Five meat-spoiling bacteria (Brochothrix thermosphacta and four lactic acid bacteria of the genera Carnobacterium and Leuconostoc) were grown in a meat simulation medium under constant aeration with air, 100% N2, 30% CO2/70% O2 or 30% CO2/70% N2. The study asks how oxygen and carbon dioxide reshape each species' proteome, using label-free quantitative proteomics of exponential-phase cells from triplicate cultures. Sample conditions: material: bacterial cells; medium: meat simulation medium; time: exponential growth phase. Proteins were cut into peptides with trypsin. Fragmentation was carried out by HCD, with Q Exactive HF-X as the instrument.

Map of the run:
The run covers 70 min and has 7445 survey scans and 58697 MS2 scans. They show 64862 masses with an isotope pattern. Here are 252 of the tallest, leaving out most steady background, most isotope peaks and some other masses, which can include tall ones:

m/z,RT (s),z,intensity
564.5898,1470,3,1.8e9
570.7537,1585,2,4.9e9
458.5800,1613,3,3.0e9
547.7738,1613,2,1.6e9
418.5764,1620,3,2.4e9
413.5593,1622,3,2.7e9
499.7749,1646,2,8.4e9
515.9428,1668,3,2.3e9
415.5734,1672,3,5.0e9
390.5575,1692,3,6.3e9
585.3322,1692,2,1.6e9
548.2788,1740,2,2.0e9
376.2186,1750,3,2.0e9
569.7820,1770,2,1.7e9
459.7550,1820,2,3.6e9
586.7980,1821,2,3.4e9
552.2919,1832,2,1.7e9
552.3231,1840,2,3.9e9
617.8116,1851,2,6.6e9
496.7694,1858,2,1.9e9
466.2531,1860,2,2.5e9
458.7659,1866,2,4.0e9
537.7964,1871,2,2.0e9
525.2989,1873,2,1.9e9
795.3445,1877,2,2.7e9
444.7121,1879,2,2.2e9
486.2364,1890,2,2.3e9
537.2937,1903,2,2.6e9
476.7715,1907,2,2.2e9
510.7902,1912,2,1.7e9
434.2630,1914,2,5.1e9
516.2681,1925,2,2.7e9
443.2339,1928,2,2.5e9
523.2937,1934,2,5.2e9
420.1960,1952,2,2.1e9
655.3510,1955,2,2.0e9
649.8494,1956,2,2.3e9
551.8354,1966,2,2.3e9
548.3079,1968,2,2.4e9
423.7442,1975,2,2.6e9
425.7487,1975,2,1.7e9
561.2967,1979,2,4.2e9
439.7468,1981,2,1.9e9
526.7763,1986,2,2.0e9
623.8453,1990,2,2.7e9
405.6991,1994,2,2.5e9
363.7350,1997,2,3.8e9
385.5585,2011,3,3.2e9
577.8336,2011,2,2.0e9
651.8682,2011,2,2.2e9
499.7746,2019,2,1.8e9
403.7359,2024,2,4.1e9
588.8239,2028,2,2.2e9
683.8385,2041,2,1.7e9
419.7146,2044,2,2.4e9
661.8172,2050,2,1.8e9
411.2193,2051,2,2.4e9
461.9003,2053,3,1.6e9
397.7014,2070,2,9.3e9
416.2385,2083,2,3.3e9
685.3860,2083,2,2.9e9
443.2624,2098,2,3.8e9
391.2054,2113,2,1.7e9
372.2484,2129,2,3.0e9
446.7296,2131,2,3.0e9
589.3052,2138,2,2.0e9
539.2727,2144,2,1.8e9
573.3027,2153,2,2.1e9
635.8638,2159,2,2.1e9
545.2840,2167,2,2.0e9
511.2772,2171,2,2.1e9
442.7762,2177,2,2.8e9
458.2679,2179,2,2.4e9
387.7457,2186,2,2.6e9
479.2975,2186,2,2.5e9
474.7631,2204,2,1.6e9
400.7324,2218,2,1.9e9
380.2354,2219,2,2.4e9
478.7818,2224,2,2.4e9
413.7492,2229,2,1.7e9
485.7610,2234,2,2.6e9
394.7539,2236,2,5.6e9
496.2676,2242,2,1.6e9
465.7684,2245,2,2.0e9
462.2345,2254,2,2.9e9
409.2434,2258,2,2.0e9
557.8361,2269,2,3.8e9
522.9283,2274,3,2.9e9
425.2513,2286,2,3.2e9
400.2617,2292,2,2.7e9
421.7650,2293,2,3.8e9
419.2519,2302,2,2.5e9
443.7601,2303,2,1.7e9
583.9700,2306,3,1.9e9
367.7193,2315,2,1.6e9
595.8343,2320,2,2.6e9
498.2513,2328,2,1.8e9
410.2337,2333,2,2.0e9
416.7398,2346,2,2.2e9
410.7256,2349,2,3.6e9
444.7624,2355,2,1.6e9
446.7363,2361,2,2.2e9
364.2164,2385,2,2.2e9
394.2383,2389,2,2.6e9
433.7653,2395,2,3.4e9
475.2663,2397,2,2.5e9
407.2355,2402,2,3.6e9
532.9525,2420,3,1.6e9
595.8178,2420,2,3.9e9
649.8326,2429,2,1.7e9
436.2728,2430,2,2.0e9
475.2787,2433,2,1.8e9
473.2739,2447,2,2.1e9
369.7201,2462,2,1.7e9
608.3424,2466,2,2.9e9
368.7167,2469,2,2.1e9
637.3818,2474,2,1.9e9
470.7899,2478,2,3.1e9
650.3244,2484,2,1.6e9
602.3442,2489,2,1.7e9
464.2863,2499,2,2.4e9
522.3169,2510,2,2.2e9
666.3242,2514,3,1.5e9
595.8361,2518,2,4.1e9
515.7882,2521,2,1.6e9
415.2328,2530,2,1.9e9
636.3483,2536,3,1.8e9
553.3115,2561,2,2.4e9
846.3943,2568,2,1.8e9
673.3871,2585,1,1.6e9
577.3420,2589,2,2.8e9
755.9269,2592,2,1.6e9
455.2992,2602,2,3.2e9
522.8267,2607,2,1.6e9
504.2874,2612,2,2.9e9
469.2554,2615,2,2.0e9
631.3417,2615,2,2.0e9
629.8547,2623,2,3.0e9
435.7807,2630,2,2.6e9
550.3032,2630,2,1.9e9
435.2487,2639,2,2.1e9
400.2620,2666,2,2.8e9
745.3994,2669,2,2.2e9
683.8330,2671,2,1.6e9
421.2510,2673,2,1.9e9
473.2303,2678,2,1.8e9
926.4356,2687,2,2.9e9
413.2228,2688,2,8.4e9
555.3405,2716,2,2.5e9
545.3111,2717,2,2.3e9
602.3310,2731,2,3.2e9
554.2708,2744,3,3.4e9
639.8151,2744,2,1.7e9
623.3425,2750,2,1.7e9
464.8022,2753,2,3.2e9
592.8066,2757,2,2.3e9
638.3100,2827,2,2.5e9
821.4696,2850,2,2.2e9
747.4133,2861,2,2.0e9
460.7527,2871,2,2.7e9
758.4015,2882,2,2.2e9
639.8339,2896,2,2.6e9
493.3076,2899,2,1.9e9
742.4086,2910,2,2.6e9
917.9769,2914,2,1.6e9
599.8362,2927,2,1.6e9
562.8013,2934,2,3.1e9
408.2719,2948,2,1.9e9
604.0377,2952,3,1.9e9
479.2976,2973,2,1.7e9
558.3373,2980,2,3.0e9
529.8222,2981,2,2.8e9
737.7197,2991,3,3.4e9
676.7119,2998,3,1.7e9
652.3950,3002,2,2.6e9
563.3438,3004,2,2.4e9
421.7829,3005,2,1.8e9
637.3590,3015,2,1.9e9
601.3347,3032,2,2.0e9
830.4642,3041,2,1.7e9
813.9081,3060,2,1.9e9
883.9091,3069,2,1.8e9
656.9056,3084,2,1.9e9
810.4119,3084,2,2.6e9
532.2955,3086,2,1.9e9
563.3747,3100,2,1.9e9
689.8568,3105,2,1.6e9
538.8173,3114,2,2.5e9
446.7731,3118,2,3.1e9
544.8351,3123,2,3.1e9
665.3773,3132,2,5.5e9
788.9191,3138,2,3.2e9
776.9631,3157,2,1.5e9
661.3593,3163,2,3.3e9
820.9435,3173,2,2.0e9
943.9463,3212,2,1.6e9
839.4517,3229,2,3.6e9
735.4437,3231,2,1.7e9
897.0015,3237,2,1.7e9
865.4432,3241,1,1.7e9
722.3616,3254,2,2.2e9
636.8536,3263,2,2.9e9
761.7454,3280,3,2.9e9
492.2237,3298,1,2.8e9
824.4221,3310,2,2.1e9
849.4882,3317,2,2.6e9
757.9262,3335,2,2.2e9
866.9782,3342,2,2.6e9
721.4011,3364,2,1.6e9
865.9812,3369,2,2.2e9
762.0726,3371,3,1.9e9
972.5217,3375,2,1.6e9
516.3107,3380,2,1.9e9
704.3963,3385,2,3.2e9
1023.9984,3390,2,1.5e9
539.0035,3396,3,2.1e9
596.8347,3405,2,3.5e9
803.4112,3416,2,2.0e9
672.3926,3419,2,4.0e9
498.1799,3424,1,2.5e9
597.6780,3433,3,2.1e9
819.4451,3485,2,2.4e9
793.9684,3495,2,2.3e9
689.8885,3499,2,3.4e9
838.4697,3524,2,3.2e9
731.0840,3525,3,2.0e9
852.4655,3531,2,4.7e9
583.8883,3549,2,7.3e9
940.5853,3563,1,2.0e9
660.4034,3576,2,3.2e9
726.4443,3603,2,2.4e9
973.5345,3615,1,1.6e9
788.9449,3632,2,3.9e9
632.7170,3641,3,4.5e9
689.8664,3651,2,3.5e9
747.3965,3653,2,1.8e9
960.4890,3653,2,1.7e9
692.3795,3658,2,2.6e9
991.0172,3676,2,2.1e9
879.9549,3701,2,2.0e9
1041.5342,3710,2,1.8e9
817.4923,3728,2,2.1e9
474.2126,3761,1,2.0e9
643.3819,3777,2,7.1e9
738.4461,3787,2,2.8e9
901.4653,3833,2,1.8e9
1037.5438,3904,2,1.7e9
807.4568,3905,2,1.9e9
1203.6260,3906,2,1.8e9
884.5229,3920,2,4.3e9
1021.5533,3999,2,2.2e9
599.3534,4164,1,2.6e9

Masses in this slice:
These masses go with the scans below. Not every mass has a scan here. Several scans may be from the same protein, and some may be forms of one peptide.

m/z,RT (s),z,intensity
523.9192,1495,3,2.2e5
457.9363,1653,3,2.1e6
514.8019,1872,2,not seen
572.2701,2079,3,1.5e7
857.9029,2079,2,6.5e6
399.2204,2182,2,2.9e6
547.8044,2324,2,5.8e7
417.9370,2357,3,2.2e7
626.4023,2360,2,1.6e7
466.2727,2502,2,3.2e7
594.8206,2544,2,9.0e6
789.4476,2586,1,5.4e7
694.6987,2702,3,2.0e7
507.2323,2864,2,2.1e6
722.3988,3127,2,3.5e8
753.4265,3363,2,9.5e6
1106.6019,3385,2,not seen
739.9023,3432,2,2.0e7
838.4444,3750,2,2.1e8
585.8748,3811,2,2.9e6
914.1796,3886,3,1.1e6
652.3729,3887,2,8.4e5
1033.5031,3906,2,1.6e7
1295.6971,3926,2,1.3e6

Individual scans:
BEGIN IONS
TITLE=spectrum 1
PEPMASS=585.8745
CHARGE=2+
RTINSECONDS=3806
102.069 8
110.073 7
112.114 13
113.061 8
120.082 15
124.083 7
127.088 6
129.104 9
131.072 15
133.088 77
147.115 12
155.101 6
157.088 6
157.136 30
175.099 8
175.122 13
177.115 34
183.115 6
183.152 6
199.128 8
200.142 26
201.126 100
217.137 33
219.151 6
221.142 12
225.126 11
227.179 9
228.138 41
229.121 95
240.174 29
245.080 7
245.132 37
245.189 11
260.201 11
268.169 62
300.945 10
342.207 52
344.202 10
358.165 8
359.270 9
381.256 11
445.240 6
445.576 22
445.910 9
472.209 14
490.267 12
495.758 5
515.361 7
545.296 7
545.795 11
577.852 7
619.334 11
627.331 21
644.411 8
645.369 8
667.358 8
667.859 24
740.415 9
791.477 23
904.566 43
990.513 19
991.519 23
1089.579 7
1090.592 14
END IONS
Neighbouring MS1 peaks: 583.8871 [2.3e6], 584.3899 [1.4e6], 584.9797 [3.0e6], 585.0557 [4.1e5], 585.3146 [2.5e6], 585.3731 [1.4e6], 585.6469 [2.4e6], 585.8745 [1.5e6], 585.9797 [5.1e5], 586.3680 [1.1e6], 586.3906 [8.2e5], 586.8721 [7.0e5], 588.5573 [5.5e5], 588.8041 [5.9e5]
Ions assigned: nothing assigned
What it could be: no confident match

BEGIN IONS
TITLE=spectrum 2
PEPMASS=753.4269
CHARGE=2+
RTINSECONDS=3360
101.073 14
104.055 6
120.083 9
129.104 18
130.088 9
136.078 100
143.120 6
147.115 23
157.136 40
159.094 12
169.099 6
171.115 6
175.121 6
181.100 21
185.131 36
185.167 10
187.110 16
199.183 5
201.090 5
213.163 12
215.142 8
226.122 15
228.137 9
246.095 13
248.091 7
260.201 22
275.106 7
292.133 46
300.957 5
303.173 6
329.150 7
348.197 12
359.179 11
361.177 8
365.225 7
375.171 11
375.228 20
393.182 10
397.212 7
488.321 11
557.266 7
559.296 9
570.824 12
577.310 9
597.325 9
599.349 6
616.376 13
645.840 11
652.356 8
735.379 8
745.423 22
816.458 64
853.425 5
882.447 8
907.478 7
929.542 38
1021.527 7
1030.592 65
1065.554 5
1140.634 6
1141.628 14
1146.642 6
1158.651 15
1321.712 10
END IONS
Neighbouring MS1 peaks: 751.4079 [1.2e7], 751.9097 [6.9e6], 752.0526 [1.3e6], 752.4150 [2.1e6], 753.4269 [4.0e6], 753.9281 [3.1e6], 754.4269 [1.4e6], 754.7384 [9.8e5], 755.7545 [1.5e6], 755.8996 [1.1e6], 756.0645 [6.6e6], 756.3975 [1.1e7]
Ions assigned: 101.073 imm. Q, 129.104 y1-18, 130.088 y1-17, 136.078 imm. Y, 147.115 y1, 157.136 a2, 185.131 b2, 201.090 internal-AE, 215.142 internal-TI, 260.201 y2, 292.133 internal-YQ, 329.150 internal-AEQ, 348.197 b3, 375.171 internal-YQT-18, 375.228 y3, 393.182 internal-YQT, 559.296 b5-18, 570.824 y10-18^2, 577.310 b5, 599.349 y5-17, 616.376 y5, 652.356 y11-18^2, 745.423 y6, 816.458 y7, 929.542 y8, 1030.592 y9, 1140.634 y10-18, 1141.628 y10-17, 1158.651 y10, 1321.712 y11
What it could be:
1. ALYQTIAEQIDLK (confidence 99%)
Protein: Putative 4-oxalocrotonate tautomerase, isomerase activity (BTBSAS_10319, A0A2X0QDZ6)

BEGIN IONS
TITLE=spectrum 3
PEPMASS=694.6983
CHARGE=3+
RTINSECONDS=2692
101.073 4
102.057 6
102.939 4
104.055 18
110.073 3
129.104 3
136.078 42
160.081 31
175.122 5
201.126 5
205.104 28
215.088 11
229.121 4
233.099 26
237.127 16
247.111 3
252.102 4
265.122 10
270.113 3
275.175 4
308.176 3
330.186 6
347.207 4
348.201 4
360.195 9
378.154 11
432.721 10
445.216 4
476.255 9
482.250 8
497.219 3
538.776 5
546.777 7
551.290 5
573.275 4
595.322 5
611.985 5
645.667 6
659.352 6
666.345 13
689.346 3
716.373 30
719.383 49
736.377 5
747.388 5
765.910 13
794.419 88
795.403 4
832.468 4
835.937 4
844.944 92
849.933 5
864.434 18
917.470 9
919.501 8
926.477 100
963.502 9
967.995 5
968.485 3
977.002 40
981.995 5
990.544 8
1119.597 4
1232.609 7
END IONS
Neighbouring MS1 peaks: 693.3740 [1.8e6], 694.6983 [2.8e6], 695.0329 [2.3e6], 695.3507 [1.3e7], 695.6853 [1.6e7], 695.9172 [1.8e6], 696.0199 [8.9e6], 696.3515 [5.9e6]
Ions assigned: 101.073 imm. Q, 102.057 imm. E, 110.073 imm. H, 129.104 y1-18, 275.175 y2, 308.176 b3, 360.195 y6^2, 432.721 b8^2, 482.250 b9^2, 546.777 b10^2, 551.290 y4, 719.383 y6, 736.377 b7, 832.468 y7, 864.434 b8, 919.501 y8, 963.502 b9, 968.485 b18^2, 990.544 y9, 1232.609 b12-18
What it could be:
1. VAHPTTEQVEASLPAFEQK (confidence 99%)
Protein: RNA helicase (deaD, A0A1D2KMV1)

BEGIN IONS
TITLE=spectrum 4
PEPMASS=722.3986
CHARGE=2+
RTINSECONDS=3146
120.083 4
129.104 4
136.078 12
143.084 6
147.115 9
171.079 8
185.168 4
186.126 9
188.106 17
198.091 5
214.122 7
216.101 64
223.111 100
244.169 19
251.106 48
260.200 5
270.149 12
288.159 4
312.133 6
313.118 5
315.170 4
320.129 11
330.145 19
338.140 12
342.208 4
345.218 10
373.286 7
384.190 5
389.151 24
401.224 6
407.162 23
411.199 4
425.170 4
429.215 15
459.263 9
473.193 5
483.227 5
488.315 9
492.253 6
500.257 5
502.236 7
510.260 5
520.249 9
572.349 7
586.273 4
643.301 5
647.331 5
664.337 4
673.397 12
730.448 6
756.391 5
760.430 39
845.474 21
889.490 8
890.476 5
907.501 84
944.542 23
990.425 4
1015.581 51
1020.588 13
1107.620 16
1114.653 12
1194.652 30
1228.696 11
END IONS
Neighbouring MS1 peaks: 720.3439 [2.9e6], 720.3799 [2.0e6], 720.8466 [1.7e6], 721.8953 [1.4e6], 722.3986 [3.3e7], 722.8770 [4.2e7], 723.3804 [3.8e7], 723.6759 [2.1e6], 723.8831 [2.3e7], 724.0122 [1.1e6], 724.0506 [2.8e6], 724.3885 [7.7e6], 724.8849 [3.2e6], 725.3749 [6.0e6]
Ions assigned: 129.104 y1-18, 147.115 y1, 188.106 a2, 198.091 b2-18, 216.101 b2, 260.200 y2, 312.133 b3-18, 313.118 b3-17, 315.170 internal-TNV, 330.145 b3, 342.208 internal-IDL, 373.286 y3, 429.215 b4, 473.193 internal-DEID, 483.227 b5-17, 488.315 y4, 500.257 b5, 730.448 y6, 845.474 y7, 944.542 y8, 1015.581 y9, 1114.653 y10, 1228.696 y11
What it could be:
1. NTNVAVDEIDLIK (confidence 99%)
Protein: Large ribosomal subunit protein bL25 (ctc, A0A1D2L6R4)
Another precursor seems to contribute: SYSSIFSTLNTPK/2 at m/z 722.88, with 244.169 y2, 251.106 b2, 338.140 b3, 345.218 y3, 425.170 b4, 459.263 y4, 572.349 y5, 673.397 y6, 760.430 y7, 907.501 y8, 1020.588 y9, 1107.620 y10, 1194.652 y11

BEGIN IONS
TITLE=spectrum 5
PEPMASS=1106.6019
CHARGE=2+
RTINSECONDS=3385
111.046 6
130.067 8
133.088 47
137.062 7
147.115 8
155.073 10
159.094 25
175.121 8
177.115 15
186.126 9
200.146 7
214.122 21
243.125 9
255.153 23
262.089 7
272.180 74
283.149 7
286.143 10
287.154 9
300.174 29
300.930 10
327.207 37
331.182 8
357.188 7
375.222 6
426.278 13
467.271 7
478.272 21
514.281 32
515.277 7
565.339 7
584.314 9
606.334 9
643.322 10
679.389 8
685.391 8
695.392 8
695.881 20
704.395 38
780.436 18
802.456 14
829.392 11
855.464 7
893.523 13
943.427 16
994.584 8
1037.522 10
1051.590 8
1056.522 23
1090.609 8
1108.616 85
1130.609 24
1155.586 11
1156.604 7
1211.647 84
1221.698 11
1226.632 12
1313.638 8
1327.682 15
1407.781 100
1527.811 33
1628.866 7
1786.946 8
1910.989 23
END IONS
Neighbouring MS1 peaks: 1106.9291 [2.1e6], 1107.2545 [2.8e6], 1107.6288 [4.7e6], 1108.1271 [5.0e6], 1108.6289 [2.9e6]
Ions assigned: 147.115 y1, 186.126 a2, 214.122 b2, 286.143 internal-TPS, 327.207 b3, 426.278 b4, 606.334 y11-18^2, 685.391 b7, 704.395 y6, 1130.609 y10, 1527.811 y14, 1628.866 y15, 1786.946 y17
What it could be:
1. NVLVSATPSNVPESLEIDISK (confidence 90%)
Protein: Large ribosomal subunit protein bL25 (ctc, A0A1D2L6R4)

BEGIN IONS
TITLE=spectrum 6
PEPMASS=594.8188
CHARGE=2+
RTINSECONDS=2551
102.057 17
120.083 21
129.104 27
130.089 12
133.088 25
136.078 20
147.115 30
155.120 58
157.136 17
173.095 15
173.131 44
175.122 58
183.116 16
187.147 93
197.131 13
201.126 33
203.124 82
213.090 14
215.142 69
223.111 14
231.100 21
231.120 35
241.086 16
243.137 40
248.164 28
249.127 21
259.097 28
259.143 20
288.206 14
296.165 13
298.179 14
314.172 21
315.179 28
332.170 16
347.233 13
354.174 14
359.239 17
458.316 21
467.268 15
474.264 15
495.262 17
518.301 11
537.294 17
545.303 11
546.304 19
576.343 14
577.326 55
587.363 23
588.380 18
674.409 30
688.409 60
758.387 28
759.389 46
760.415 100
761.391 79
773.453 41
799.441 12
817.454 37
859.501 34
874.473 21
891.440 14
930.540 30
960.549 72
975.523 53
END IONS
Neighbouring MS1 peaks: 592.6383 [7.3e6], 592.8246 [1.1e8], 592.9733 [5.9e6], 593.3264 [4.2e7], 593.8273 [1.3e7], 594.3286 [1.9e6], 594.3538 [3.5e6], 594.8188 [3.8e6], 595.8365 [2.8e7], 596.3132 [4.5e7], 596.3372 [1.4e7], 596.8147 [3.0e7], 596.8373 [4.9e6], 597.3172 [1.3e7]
Ions assigned: 102.057 a1, 175.122 y1, 231.100 a2, 241.086 b2-18, 259.097 b2, 288.206 y2, 354.174 b3-18, 458.316 y4, 587.363 y5, 688.409 y6, 799.441 y7-18, 817.454 y7, 930.540 y8
What it could be:
1. EELETEVAIR (confidence 99%)
Protein: Large ribosomal subunit protein bL25 (ctc, A0A1D2L6R4)

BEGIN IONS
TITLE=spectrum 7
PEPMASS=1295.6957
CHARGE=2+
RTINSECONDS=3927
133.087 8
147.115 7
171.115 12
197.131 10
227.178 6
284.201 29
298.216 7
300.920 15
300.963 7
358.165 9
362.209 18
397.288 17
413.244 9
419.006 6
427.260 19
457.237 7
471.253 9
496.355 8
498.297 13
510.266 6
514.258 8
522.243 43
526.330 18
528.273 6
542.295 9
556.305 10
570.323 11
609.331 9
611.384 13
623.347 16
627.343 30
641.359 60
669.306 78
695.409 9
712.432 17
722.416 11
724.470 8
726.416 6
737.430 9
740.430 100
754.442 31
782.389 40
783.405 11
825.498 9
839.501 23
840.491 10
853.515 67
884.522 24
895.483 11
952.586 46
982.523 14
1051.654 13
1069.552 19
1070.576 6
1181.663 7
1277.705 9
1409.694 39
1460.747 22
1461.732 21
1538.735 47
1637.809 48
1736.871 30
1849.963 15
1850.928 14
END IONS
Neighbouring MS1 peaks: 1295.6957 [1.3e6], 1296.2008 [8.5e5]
Ions assigned: 147.115 y1, 171.115 b2, 227.178 internal-LL, 284.201 b3, 298.216 internal-ALL, 358.165 internal-LED, 362.209 y3, 397.288 b4, 427.260 internal-ALLE, 457.237 internal-LEDV, 471.253 internal-LLED, 514.258 internal-PESSI, 522.243 y4, 526.330 b5, 623.347 b6-18, 627.343 internal-PESSII, 641.359 b6, 669.306 y5, 712.432 a7, 722.416 b7-18, 740.430 b7, 853.515 b8, 895.483 y7, 952.586 b9, 982.523 y8, 1051.654 b10, 1069.552 y9, 1277.705 b12-17, 1409.694 y12, 1538.735 y13, 1637.809 y14, 1736.871 y15, 1849.963 y16
What it could be:
1. VALLEDVIVVENPESSIIFC[+57.0215]NTK as its M+1 isotope (confidence 99%)
Protein: RNA helicase (deaD, A0A1D2KMV1)

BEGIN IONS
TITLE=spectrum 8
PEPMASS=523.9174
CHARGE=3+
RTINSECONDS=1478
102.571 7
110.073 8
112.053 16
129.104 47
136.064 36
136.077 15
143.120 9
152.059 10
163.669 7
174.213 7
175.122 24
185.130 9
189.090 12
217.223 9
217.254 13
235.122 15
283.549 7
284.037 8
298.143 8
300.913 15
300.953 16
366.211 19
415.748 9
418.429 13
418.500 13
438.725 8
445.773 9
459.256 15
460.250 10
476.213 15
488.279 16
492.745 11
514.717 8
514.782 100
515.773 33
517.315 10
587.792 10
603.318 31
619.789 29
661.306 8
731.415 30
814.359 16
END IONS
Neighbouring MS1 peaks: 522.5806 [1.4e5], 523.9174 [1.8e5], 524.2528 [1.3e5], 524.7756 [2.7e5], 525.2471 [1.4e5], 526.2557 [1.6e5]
Ions assigned: nothing assigned
What it could be: no peptide assigned

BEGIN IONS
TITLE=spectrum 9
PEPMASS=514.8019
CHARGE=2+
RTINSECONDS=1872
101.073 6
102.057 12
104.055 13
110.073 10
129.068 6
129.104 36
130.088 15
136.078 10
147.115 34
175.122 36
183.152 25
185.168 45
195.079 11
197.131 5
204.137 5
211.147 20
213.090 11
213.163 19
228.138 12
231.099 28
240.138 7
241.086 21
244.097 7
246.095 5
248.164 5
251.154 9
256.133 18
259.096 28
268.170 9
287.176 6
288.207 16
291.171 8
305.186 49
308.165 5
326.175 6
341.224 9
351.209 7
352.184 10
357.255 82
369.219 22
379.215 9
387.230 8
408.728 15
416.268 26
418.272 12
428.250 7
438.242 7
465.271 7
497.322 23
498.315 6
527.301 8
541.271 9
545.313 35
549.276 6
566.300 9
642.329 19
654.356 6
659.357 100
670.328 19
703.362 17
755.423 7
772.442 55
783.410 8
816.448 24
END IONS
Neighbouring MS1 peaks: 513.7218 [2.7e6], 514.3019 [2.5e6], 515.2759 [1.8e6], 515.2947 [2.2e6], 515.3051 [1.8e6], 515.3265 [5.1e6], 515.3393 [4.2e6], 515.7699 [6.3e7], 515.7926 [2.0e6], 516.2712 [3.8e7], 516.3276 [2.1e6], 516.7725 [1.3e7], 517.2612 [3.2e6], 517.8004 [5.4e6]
Ions assigned: 101.073 imm. Q, 110.073 imm. H, 129.104 y1-18, 130.088 y1-17, 136.078 imm. Y, 147.115 y1, 185.168 a2, 213.163 b2, 352.184 y5^2, 379.215 internal-LHQ, 408.728 y6^2, 438.242 y3, 465.271 y7^2, 549.276 y4-17, 566.300 y4, 703.362 y5, 816.448 y6
What it could be:
1. VILHQYQK (confidence 90%)
Protein: Large ribosomal subunit protein bL25 (ctc, A0A1D2L6R4)

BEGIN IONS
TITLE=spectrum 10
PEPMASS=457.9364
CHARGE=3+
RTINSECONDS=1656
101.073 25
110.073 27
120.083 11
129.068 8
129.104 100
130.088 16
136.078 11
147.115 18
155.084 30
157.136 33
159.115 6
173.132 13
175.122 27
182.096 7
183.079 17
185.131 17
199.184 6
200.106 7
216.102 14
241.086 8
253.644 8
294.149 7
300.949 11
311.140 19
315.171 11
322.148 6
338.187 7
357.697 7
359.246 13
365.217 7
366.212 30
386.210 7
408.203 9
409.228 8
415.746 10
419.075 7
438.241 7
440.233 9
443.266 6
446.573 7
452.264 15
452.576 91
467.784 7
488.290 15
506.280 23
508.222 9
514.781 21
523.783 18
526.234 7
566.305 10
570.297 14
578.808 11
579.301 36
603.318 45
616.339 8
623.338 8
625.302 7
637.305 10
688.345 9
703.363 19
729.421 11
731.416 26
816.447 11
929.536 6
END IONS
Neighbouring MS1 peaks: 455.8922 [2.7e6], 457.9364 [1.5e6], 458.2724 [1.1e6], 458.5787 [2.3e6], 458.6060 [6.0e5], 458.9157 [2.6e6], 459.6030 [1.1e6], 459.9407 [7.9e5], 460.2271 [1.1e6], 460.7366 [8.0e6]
Against scan 9, this peptide measures about 343.20 Da heavier. Recurring here: that scan's y1, y3, y4, y5 and y6.
Ions assigned: 101.073 imm. Q, 110.073 imm. H, 129.104 y1-18, 130.088 y1-17, 136.078 imm. Y, 147.115 y1, 438.241 y3, 443.266 b4, 452.264 precursor-17^3, 467.784 b8^2, 566.305 y4, 703.363 y5, 816.447 y6, 929.536 y7
What it could be:
1. KTNVILHQYQK (confidence 99%)
Protein: Large ribosomal subunit protein bL25 (ctc, A0A1D2L6R4)
Another precursor seems to contribute: QAQESVKDEAIR/3 at m/z 458.58, with 175.122 y1, 200.106 b2, 359.246 y3, 488.290 y4, 603.318 y5, 731.416 y6

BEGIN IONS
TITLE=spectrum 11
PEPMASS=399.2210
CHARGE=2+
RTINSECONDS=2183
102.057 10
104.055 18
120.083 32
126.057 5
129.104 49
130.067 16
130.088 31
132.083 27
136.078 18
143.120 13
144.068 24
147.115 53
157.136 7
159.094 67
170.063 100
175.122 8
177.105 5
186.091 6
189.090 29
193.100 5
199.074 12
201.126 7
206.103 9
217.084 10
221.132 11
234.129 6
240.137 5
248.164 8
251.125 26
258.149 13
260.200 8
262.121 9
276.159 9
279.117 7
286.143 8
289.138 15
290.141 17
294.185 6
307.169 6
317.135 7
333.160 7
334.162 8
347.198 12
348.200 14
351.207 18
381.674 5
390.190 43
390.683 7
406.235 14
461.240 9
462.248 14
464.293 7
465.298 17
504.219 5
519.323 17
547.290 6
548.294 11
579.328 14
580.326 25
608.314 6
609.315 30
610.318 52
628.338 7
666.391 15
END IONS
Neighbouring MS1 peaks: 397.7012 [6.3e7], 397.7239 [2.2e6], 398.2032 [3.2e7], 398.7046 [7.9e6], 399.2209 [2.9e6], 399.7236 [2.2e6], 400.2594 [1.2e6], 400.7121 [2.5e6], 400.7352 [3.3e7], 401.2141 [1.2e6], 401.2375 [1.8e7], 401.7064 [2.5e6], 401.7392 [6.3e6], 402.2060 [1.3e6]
Ions assigned: 104.055 imm. M, 120.083 imm. F, 129.104 y1-18, 130.088 y1-17, 147.115 y1, 248.164 y2, 251.125 a2, 279.117 b2, 348.200 internal-FIS, 406.235 y4, 519.323 y5, 666.391 y6
What it could be:
1. MFISATK (confidence 99%)
Protein: Uncharacterized protein (CNY62_05160, A0A1D2LU82)

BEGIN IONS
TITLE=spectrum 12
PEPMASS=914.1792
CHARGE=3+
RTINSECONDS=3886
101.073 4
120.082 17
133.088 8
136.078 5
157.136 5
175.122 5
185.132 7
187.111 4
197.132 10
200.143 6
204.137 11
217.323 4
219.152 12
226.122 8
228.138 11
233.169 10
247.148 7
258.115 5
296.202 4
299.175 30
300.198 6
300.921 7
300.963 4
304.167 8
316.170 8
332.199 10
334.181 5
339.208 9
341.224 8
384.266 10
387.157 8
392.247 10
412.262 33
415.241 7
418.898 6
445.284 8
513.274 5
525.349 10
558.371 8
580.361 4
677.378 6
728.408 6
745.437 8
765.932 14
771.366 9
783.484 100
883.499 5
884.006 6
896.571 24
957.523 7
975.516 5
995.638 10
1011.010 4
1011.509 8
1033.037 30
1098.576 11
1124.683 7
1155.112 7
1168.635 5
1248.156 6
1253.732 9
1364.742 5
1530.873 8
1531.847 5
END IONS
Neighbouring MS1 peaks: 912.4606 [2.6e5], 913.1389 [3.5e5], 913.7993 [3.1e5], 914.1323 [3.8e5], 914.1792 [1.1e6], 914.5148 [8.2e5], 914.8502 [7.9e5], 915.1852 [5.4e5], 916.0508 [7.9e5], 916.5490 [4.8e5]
Ions assigned: 101.073 imm. Q, 136.078 imm. Y, 157.136 a2, 185.132 b2, 187.111 y2-17, 200.143 internal-IN-28, 204.137 y2, 226.122 internal-PQ, 228.138 internal-IN, 258.115 internal-QE, 299.175 b3, 332.199 y3, 334.181 internal-LGY, 339.208 internal-IPQ, 341.224 internal-INI, 384.266 a4, 387.157 internal-QEE, 392.247 y7^2, 412.262 b4, 445.284 y4, 513.274 internal-PTSVQ, 525.349 b5, 558.371 y5, 728.408 b7-17, 745.437 b7, 783.484 y7, 883.499 y16^2, 884.006 y16^2 13C, 896.571 y8, 957.523 b9-18, 995.638 y9, 1124.683 y10, 1253.732 y11
What it could be:
1. AINILGYTEPTSVQEEVIPQLLQGK (confidence 99%)
Protein: RNA helicase (deaD, A0A1D2KMV1)

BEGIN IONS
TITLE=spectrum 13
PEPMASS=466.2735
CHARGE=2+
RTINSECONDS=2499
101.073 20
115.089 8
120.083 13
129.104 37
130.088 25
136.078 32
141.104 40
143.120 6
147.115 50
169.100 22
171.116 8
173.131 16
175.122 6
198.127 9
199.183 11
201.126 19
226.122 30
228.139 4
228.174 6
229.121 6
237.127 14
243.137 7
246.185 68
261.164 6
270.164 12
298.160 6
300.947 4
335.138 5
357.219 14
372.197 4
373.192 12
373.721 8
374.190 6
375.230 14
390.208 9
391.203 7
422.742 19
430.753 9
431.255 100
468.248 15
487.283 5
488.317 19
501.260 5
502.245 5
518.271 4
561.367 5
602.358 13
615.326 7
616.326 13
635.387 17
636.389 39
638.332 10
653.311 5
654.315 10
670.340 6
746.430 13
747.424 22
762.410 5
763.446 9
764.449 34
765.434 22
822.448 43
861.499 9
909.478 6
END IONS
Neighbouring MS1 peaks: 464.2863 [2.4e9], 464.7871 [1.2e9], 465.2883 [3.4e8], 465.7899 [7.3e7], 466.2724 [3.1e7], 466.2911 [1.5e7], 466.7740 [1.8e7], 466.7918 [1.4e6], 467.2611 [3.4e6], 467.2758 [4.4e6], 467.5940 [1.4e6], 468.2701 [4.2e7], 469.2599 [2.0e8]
Ions assigned: 101.073 imm. Q, 120.083 imm. F, 129.104 y1-18, 130.088 y1-17, 141.104 a2, 147.115 y1, 169.100 b2, 228.174 y2-18, 246.185 y2, 357.219 y3-18, 372.197 internal-FIE-18, 373.192 internal-PQF, 375.230 y3, 390.208 internal-FIE, 430.753 y7^2, 488.317 y4, 518.271 internal-QFIE, 615.326 internal-PQFIE, 635.387 y5, 763.446 y6
What it could be:
1. APQFIEVK (confidence 99%)
Protein: RNA helicase (deaD, A0A1D2KMV1)

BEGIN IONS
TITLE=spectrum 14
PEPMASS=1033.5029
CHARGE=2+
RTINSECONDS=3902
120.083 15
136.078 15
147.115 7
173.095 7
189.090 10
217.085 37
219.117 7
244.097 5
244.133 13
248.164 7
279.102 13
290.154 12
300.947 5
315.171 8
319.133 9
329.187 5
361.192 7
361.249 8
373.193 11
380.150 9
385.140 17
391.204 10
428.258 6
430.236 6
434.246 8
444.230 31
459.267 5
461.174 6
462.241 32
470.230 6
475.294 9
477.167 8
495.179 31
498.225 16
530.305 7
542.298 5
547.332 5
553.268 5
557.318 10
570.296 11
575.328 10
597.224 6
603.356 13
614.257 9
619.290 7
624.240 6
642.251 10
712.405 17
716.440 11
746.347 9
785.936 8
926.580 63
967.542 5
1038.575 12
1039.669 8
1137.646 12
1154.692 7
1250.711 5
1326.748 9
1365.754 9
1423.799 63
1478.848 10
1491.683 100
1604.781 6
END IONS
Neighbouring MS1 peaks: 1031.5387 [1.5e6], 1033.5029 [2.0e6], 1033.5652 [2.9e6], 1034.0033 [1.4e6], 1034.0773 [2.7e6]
Ions assigned: 120.083 imm. F, 173.095 b2, 244.133 b3, 290.154 internal-AAF, 361.192 internal-AAFA, 373.193 b4-18, 391.204 b4, 434.246 a5, 444.230 b5-18, 462.241 b5, 547.332 a6, 557.318 b6-18, 575.328 b6, 619.290 y4, 746.347 y11^2, 1491.683 y11, 1604.781 y12
What it could be:
1. TAAFAIPMC[+57.0215]EIIEWEER (confidence 90%)
Protein: RNA helicase (deaD, A0A1D2KMV1)

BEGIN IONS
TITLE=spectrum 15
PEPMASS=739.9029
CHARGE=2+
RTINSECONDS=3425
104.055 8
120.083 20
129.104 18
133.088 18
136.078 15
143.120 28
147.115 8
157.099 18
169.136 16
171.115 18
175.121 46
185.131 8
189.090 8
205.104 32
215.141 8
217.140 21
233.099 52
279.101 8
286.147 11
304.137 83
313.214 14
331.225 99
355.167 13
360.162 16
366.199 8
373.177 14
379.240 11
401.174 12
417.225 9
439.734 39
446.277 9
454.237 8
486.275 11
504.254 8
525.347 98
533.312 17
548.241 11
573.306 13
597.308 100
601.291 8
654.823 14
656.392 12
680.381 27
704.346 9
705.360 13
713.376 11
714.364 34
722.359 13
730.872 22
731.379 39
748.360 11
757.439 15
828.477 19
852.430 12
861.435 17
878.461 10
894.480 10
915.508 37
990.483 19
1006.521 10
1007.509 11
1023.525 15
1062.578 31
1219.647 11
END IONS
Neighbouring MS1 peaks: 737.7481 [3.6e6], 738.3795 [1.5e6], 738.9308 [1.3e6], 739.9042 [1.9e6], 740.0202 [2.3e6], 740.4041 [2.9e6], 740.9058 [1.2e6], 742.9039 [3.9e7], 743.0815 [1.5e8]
Ions assigned: 104.055 imm. M, 120.083 imm. F, 129.104 y1-18, 147.115 y1, 205.104 a2, 233.099 b2, 304.137 b3, 379.240 internal-PPAI, 417.225 b4, 525.347 y5, 656.392 y6, 704.346 b7-18, 722.359 b7, 757.439 y7, 828.477 y8, 915.508 y9, 1062.578 y10
What it could be:
1. TMALFSATMPPAIK (confidence 99%)
Protein: RNA helicase (deaD, A0A1D2KMV1)

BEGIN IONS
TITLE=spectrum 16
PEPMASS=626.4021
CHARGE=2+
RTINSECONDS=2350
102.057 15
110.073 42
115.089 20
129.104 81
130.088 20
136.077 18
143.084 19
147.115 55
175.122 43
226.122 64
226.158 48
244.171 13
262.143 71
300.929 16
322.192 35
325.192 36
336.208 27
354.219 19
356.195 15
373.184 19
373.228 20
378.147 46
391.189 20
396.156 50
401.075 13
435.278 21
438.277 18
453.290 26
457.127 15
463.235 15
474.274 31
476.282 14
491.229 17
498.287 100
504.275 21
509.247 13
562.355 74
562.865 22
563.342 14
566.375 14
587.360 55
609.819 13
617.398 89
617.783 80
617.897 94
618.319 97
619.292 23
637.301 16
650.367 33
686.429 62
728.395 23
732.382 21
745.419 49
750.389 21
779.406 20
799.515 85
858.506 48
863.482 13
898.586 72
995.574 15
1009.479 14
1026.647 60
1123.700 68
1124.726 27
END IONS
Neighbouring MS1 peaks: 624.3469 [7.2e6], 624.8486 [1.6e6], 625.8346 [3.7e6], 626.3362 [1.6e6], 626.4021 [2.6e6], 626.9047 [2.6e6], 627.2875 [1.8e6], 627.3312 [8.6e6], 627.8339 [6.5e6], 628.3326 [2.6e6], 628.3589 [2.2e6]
Ions assigned: 175.122 y1, 226.158 b2, 325.192 internal-PQV, 336.208 b3-18, 354.219 b3, 356.195 y3-17, 373.228 y3, 435.278 b4-18, 438.277 internal-PQVL, 453.290 b4, 474.274 y4, 562.355 y10^2, 566.375 b5, 587.360 y5, 617.398 precursor-18^2, 617.897 precursor-18^2 13C, 686.429 y6, 799.515 y7, 898.586 y8, 1026.647 y9, 1123.700 y10
What it could be:
1. KPQVLVLTPTR (confidence 99%)
Protein: RNA helicase (deaD, A0A1D2KMV1)
Another precursor seems to contribute: EEHIQLLEDK/2 at m/z 627.33, with 147.115 y1, 262.143 y2, 391.189 y3, 396.156 b3, 504.275 y4, 509.247 b4, 637.301 b5, 745.419 y6, 750.389 b6, 858.506 y7

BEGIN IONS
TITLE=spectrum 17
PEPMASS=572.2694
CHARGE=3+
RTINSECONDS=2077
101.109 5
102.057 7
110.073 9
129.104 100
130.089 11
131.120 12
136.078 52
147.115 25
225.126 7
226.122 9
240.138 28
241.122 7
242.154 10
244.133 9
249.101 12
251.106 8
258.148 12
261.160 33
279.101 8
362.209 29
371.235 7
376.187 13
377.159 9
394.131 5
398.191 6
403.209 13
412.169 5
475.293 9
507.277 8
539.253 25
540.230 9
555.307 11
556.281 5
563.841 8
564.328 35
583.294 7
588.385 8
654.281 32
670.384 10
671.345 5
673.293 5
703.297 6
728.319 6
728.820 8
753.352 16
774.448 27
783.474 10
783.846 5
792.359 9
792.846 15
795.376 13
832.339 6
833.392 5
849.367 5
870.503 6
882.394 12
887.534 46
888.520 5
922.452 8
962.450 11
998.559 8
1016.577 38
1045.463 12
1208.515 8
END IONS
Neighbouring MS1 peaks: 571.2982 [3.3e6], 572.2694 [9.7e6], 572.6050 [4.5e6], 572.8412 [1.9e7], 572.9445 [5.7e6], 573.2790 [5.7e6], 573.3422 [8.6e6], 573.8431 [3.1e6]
Ions assigned: 101.109 imm. K, 102.057 imm. E, 110.073 imm. H, 129.104 y1-18, 130.089 y1-17, 136.078 imm. Y, 147.115 y1, 225.126 b2-17, 242.154 b2, 244.133 y2-17, 261.160 y2, 376.187 y3, 394.131 internal-DYD, 507.277 b4, 539.253 y4, 654.281 y5, 673.293 y10^2, 728.319 y11-18^2, 728.820 y11-17^2, 753.352 y6, 792.359 y12-18^2, 792.846 y12-17^2, 882.394 y7, 962.450 b7, 1045.463 y8, 1208.515 y9
What it could be:
1. IQQHYYEVDYDNK (confidence 99%)
Protein: RNA helicase (deaD, A0A1D2KMV1)

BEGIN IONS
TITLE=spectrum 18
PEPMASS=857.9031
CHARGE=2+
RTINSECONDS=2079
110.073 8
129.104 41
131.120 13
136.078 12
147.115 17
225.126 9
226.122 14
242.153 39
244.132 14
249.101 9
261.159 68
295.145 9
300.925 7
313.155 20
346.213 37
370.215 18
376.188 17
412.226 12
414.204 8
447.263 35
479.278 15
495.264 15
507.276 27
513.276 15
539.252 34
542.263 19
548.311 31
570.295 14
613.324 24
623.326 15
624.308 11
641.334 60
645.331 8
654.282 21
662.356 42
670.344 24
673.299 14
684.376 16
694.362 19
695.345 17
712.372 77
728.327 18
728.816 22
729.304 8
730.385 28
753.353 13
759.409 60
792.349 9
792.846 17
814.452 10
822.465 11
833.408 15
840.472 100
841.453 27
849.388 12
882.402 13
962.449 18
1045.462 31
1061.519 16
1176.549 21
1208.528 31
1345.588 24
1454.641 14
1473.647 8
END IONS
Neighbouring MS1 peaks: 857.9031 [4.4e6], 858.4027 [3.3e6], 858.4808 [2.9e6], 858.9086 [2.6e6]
The same neutral mass as scan 17, in a different charge state and at about the same time. Shared peaks include that scan's y3, y4, y5, y6, y7, y8, y9 and y10^2.
Ions assigned: 110.073 imm. H, 129.104 y1-18, 136.078 imm. Y, 147.115 y1, 225.126 b2-17, 242.153 b2, 244.132 y2-17, 261.159 y2, 370.215 b3, 376.188 y3, 479.278 a4, 507.276 b4, 539.252 y4, 654.282 y5, 670.344 b5, 673.299 y10^2, 728.327 y11-18^2, 728.816 y11-17^2, 753.353 y6, 792.349 y12-18^2, 792.846 y12-17^2, 833.408 b6, 849.388 precursor-17^2, 882.402 y7, 962.449 b7, 1045.462 y8, 1061.519 b8, 1176.549 b9, 1208.528 y9, 1345.588 y10, 1454.641 b11, 1473.647 y11
What it could be:
1. IQQHYYEVDYDNK (confidence 99%)
Protein: RNA helicase (deaD, A0A1D2KMV1)

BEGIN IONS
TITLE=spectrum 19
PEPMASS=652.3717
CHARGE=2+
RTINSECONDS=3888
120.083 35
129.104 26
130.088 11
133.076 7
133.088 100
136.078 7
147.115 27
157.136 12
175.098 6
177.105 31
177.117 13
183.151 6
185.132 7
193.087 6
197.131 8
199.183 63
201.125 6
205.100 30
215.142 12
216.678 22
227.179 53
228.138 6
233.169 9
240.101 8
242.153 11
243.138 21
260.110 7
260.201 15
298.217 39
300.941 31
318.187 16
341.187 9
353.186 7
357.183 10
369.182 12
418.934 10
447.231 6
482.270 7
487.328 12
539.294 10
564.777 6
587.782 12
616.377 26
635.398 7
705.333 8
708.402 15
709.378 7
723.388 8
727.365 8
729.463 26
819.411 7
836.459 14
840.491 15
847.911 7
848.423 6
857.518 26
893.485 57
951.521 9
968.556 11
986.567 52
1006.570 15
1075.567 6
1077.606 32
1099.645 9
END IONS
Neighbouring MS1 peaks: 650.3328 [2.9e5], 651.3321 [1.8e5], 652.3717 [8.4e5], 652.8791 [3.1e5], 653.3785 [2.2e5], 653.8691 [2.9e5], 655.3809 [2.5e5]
Ions assigned: 120.083 imm. F, 129.104 y1-18, 130.088 y1-17, 147.115 y1, 177.105 a2, 205.100 b2, 260.201 y2, 318.187 b3, 357.183 internal-IEN, 447.231 b4, 487.328 y4, 616.377 y5, 729.463 y6, 840.491 y7-17, 857.518 y7, 968.556 y8-18, 986.567 y8, 1099.645 y9
What it could be:
1. GFIEQIENIIK (confidence 90%)
Protein: RNA helicase (deaD, A0A1D2KMV1)

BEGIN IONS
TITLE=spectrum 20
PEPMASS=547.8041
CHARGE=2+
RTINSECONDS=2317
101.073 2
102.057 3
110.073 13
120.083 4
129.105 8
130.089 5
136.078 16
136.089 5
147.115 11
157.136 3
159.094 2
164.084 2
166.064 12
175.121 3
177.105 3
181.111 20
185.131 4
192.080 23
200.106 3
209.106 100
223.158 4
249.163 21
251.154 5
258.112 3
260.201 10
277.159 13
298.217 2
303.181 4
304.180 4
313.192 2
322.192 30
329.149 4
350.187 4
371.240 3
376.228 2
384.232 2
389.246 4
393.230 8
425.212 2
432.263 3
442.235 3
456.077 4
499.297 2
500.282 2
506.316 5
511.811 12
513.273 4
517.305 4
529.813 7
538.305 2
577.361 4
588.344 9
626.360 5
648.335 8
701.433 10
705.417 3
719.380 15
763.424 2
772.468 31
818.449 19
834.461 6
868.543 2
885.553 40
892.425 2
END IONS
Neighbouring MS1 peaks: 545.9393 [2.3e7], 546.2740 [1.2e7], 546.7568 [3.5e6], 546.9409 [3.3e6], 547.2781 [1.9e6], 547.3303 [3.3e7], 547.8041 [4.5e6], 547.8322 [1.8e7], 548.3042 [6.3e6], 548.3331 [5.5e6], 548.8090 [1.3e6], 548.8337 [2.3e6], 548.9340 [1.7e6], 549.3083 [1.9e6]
Ions assigned: 136.078 imm. Y, 175.121 y1, 249.163 a2, 277.159 b2, 376.228 b3, 432.263 y4, 648.335 y6, 719.380 y7, 818.449 y8
What it could be:
1. YLVATDVASR (confidence 99%)
Protein: RNA helicase (deaD, A0A1D2KMV1)
Another precursor seems to contribute: AHLALAQELK/2 at m/z 547.33, with 147.115 y1, 209.106 b2, 260.201 y2, 322.192 b3, 389.246 y3, 393.230 b4, 506.316 b5, 517.305 y4, 588.344 y5, 701.433 y6, 705.417 b7, 772.468 y7, 834.461 b8, 885.553 y8

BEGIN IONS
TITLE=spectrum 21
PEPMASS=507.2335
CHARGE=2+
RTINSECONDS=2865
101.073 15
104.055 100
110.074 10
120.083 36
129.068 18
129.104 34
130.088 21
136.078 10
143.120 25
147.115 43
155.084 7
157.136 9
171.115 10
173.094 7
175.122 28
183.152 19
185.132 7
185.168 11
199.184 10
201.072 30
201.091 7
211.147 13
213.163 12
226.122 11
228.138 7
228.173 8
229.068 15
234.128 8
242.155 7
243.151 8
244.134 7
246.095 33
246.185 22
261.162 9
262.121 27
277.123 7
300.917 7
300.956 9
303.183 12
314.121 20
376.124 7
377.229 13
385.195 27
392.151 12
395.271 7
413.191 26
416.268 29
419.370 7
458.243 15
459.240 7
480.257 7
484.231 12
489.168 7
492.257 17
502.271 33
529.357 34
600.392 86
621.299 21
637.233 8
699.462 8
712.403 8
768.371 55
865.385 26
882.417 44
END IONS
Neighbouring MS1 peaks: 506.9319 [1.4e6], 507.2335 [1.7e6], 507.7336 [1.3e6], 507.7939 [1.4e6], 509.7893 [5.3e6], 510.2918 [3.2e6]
Ions assigned: 104.055 imm. M, 120.083 imm. F, 129.104 y1-18, 130.088 y1-17, 147.115 y1, 228.173 y2-18, 229.068 b2-17, 246.095 b2, 246.185 y2, 376.124 internal-EDM, 377.229 y3, 392.151 internal-FED, 492.257 y4, 621.299 y5, 637.233 b5, 768.371 y6, 865.385 y7-17, 882.417 y7
What it could be:
1. MNFEDMVK (confidence 99%)
Protein: HTH cro/C1-type domain-containing protein (BTBSAS_200015, A0A2X0QWB6)

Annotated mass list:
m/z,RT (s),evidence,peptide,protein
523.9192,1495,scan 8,not assigned,-
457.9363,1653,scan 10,KTNVILHQYQK,ctc
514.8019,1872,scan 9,VILHQYQK,ctc
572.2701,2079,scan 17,IQQHYYEVDYDNK,deaD
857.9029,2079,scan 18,IQQHYYEVDYDNK,deaD
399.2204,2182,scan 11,MFISATK,Uncharacterized protein (A0A1D2LU82)
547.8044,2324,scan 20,YLVATDVASR,deaD
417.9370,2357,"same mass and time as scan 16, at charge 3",KPQVLVLTPTR,deaD
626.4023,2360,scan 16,KPQVLVLTPTR,deaD
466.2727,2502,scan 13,APQFIEVK,deaD
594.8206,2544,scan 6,EELETEVAIR,ctc
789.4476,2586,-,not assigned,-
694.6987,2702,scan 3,VAHPTTEQVEASLPAFEQK,deaD
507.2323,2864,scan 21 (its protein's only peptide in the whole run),MNFEDMVK,HTH cro/C1-type domain-containing protein (A0A2X0QWB6) (rests on one peptide)
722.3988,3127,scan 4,NTNVAVDEIDLIK,ctc
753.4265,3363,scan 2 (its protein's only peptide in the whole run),ALYQTIAEQIDLK,"Putative 4-oxalocrotonate tautomerase, isomerase activity (A0A2X0QDZ6) (rests on one peptide)"
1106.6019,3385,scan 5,NVLVSATPSNVPESLEIDISK,ctc
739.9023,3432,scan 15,TMALFSATMPPAIK,deaD
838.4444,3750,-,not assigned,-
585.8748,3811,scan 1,not assigned,-
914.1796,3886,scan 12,AINILGYTEPTSVQEEVIPQLLQGK,deaD
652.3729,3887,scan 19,GFIEQIENIIK,deaD
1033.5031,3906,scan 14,TAAFAIPMC[+57.0215]EIIEWEER,deaD
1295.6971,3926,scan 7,VALLEDVIVVENPESSIIFC[+57.0215]NTK as its M+1 isotope,deaD

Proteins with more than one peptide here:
- Scans 3, 7, 12, 13, 14, 15, 16, 17, 18, 19 and 20: 10 peptides of RNA helicase (deaD, A0A1D2KMV1). These scans cover residues 18-42, 55-82, 162-172, 179-192, 201-208, 217-252, 295-304 and 368-386 of its 495 residues.
- Scans 4, 5, 6, 9 and 10: 5 peptides of Large ribosomal subunit protein bL25 (ctc, A0A1D2L6R4). These scans cover residues 38-50, 69-79, 98-107 and 125-145 of its 205 residues.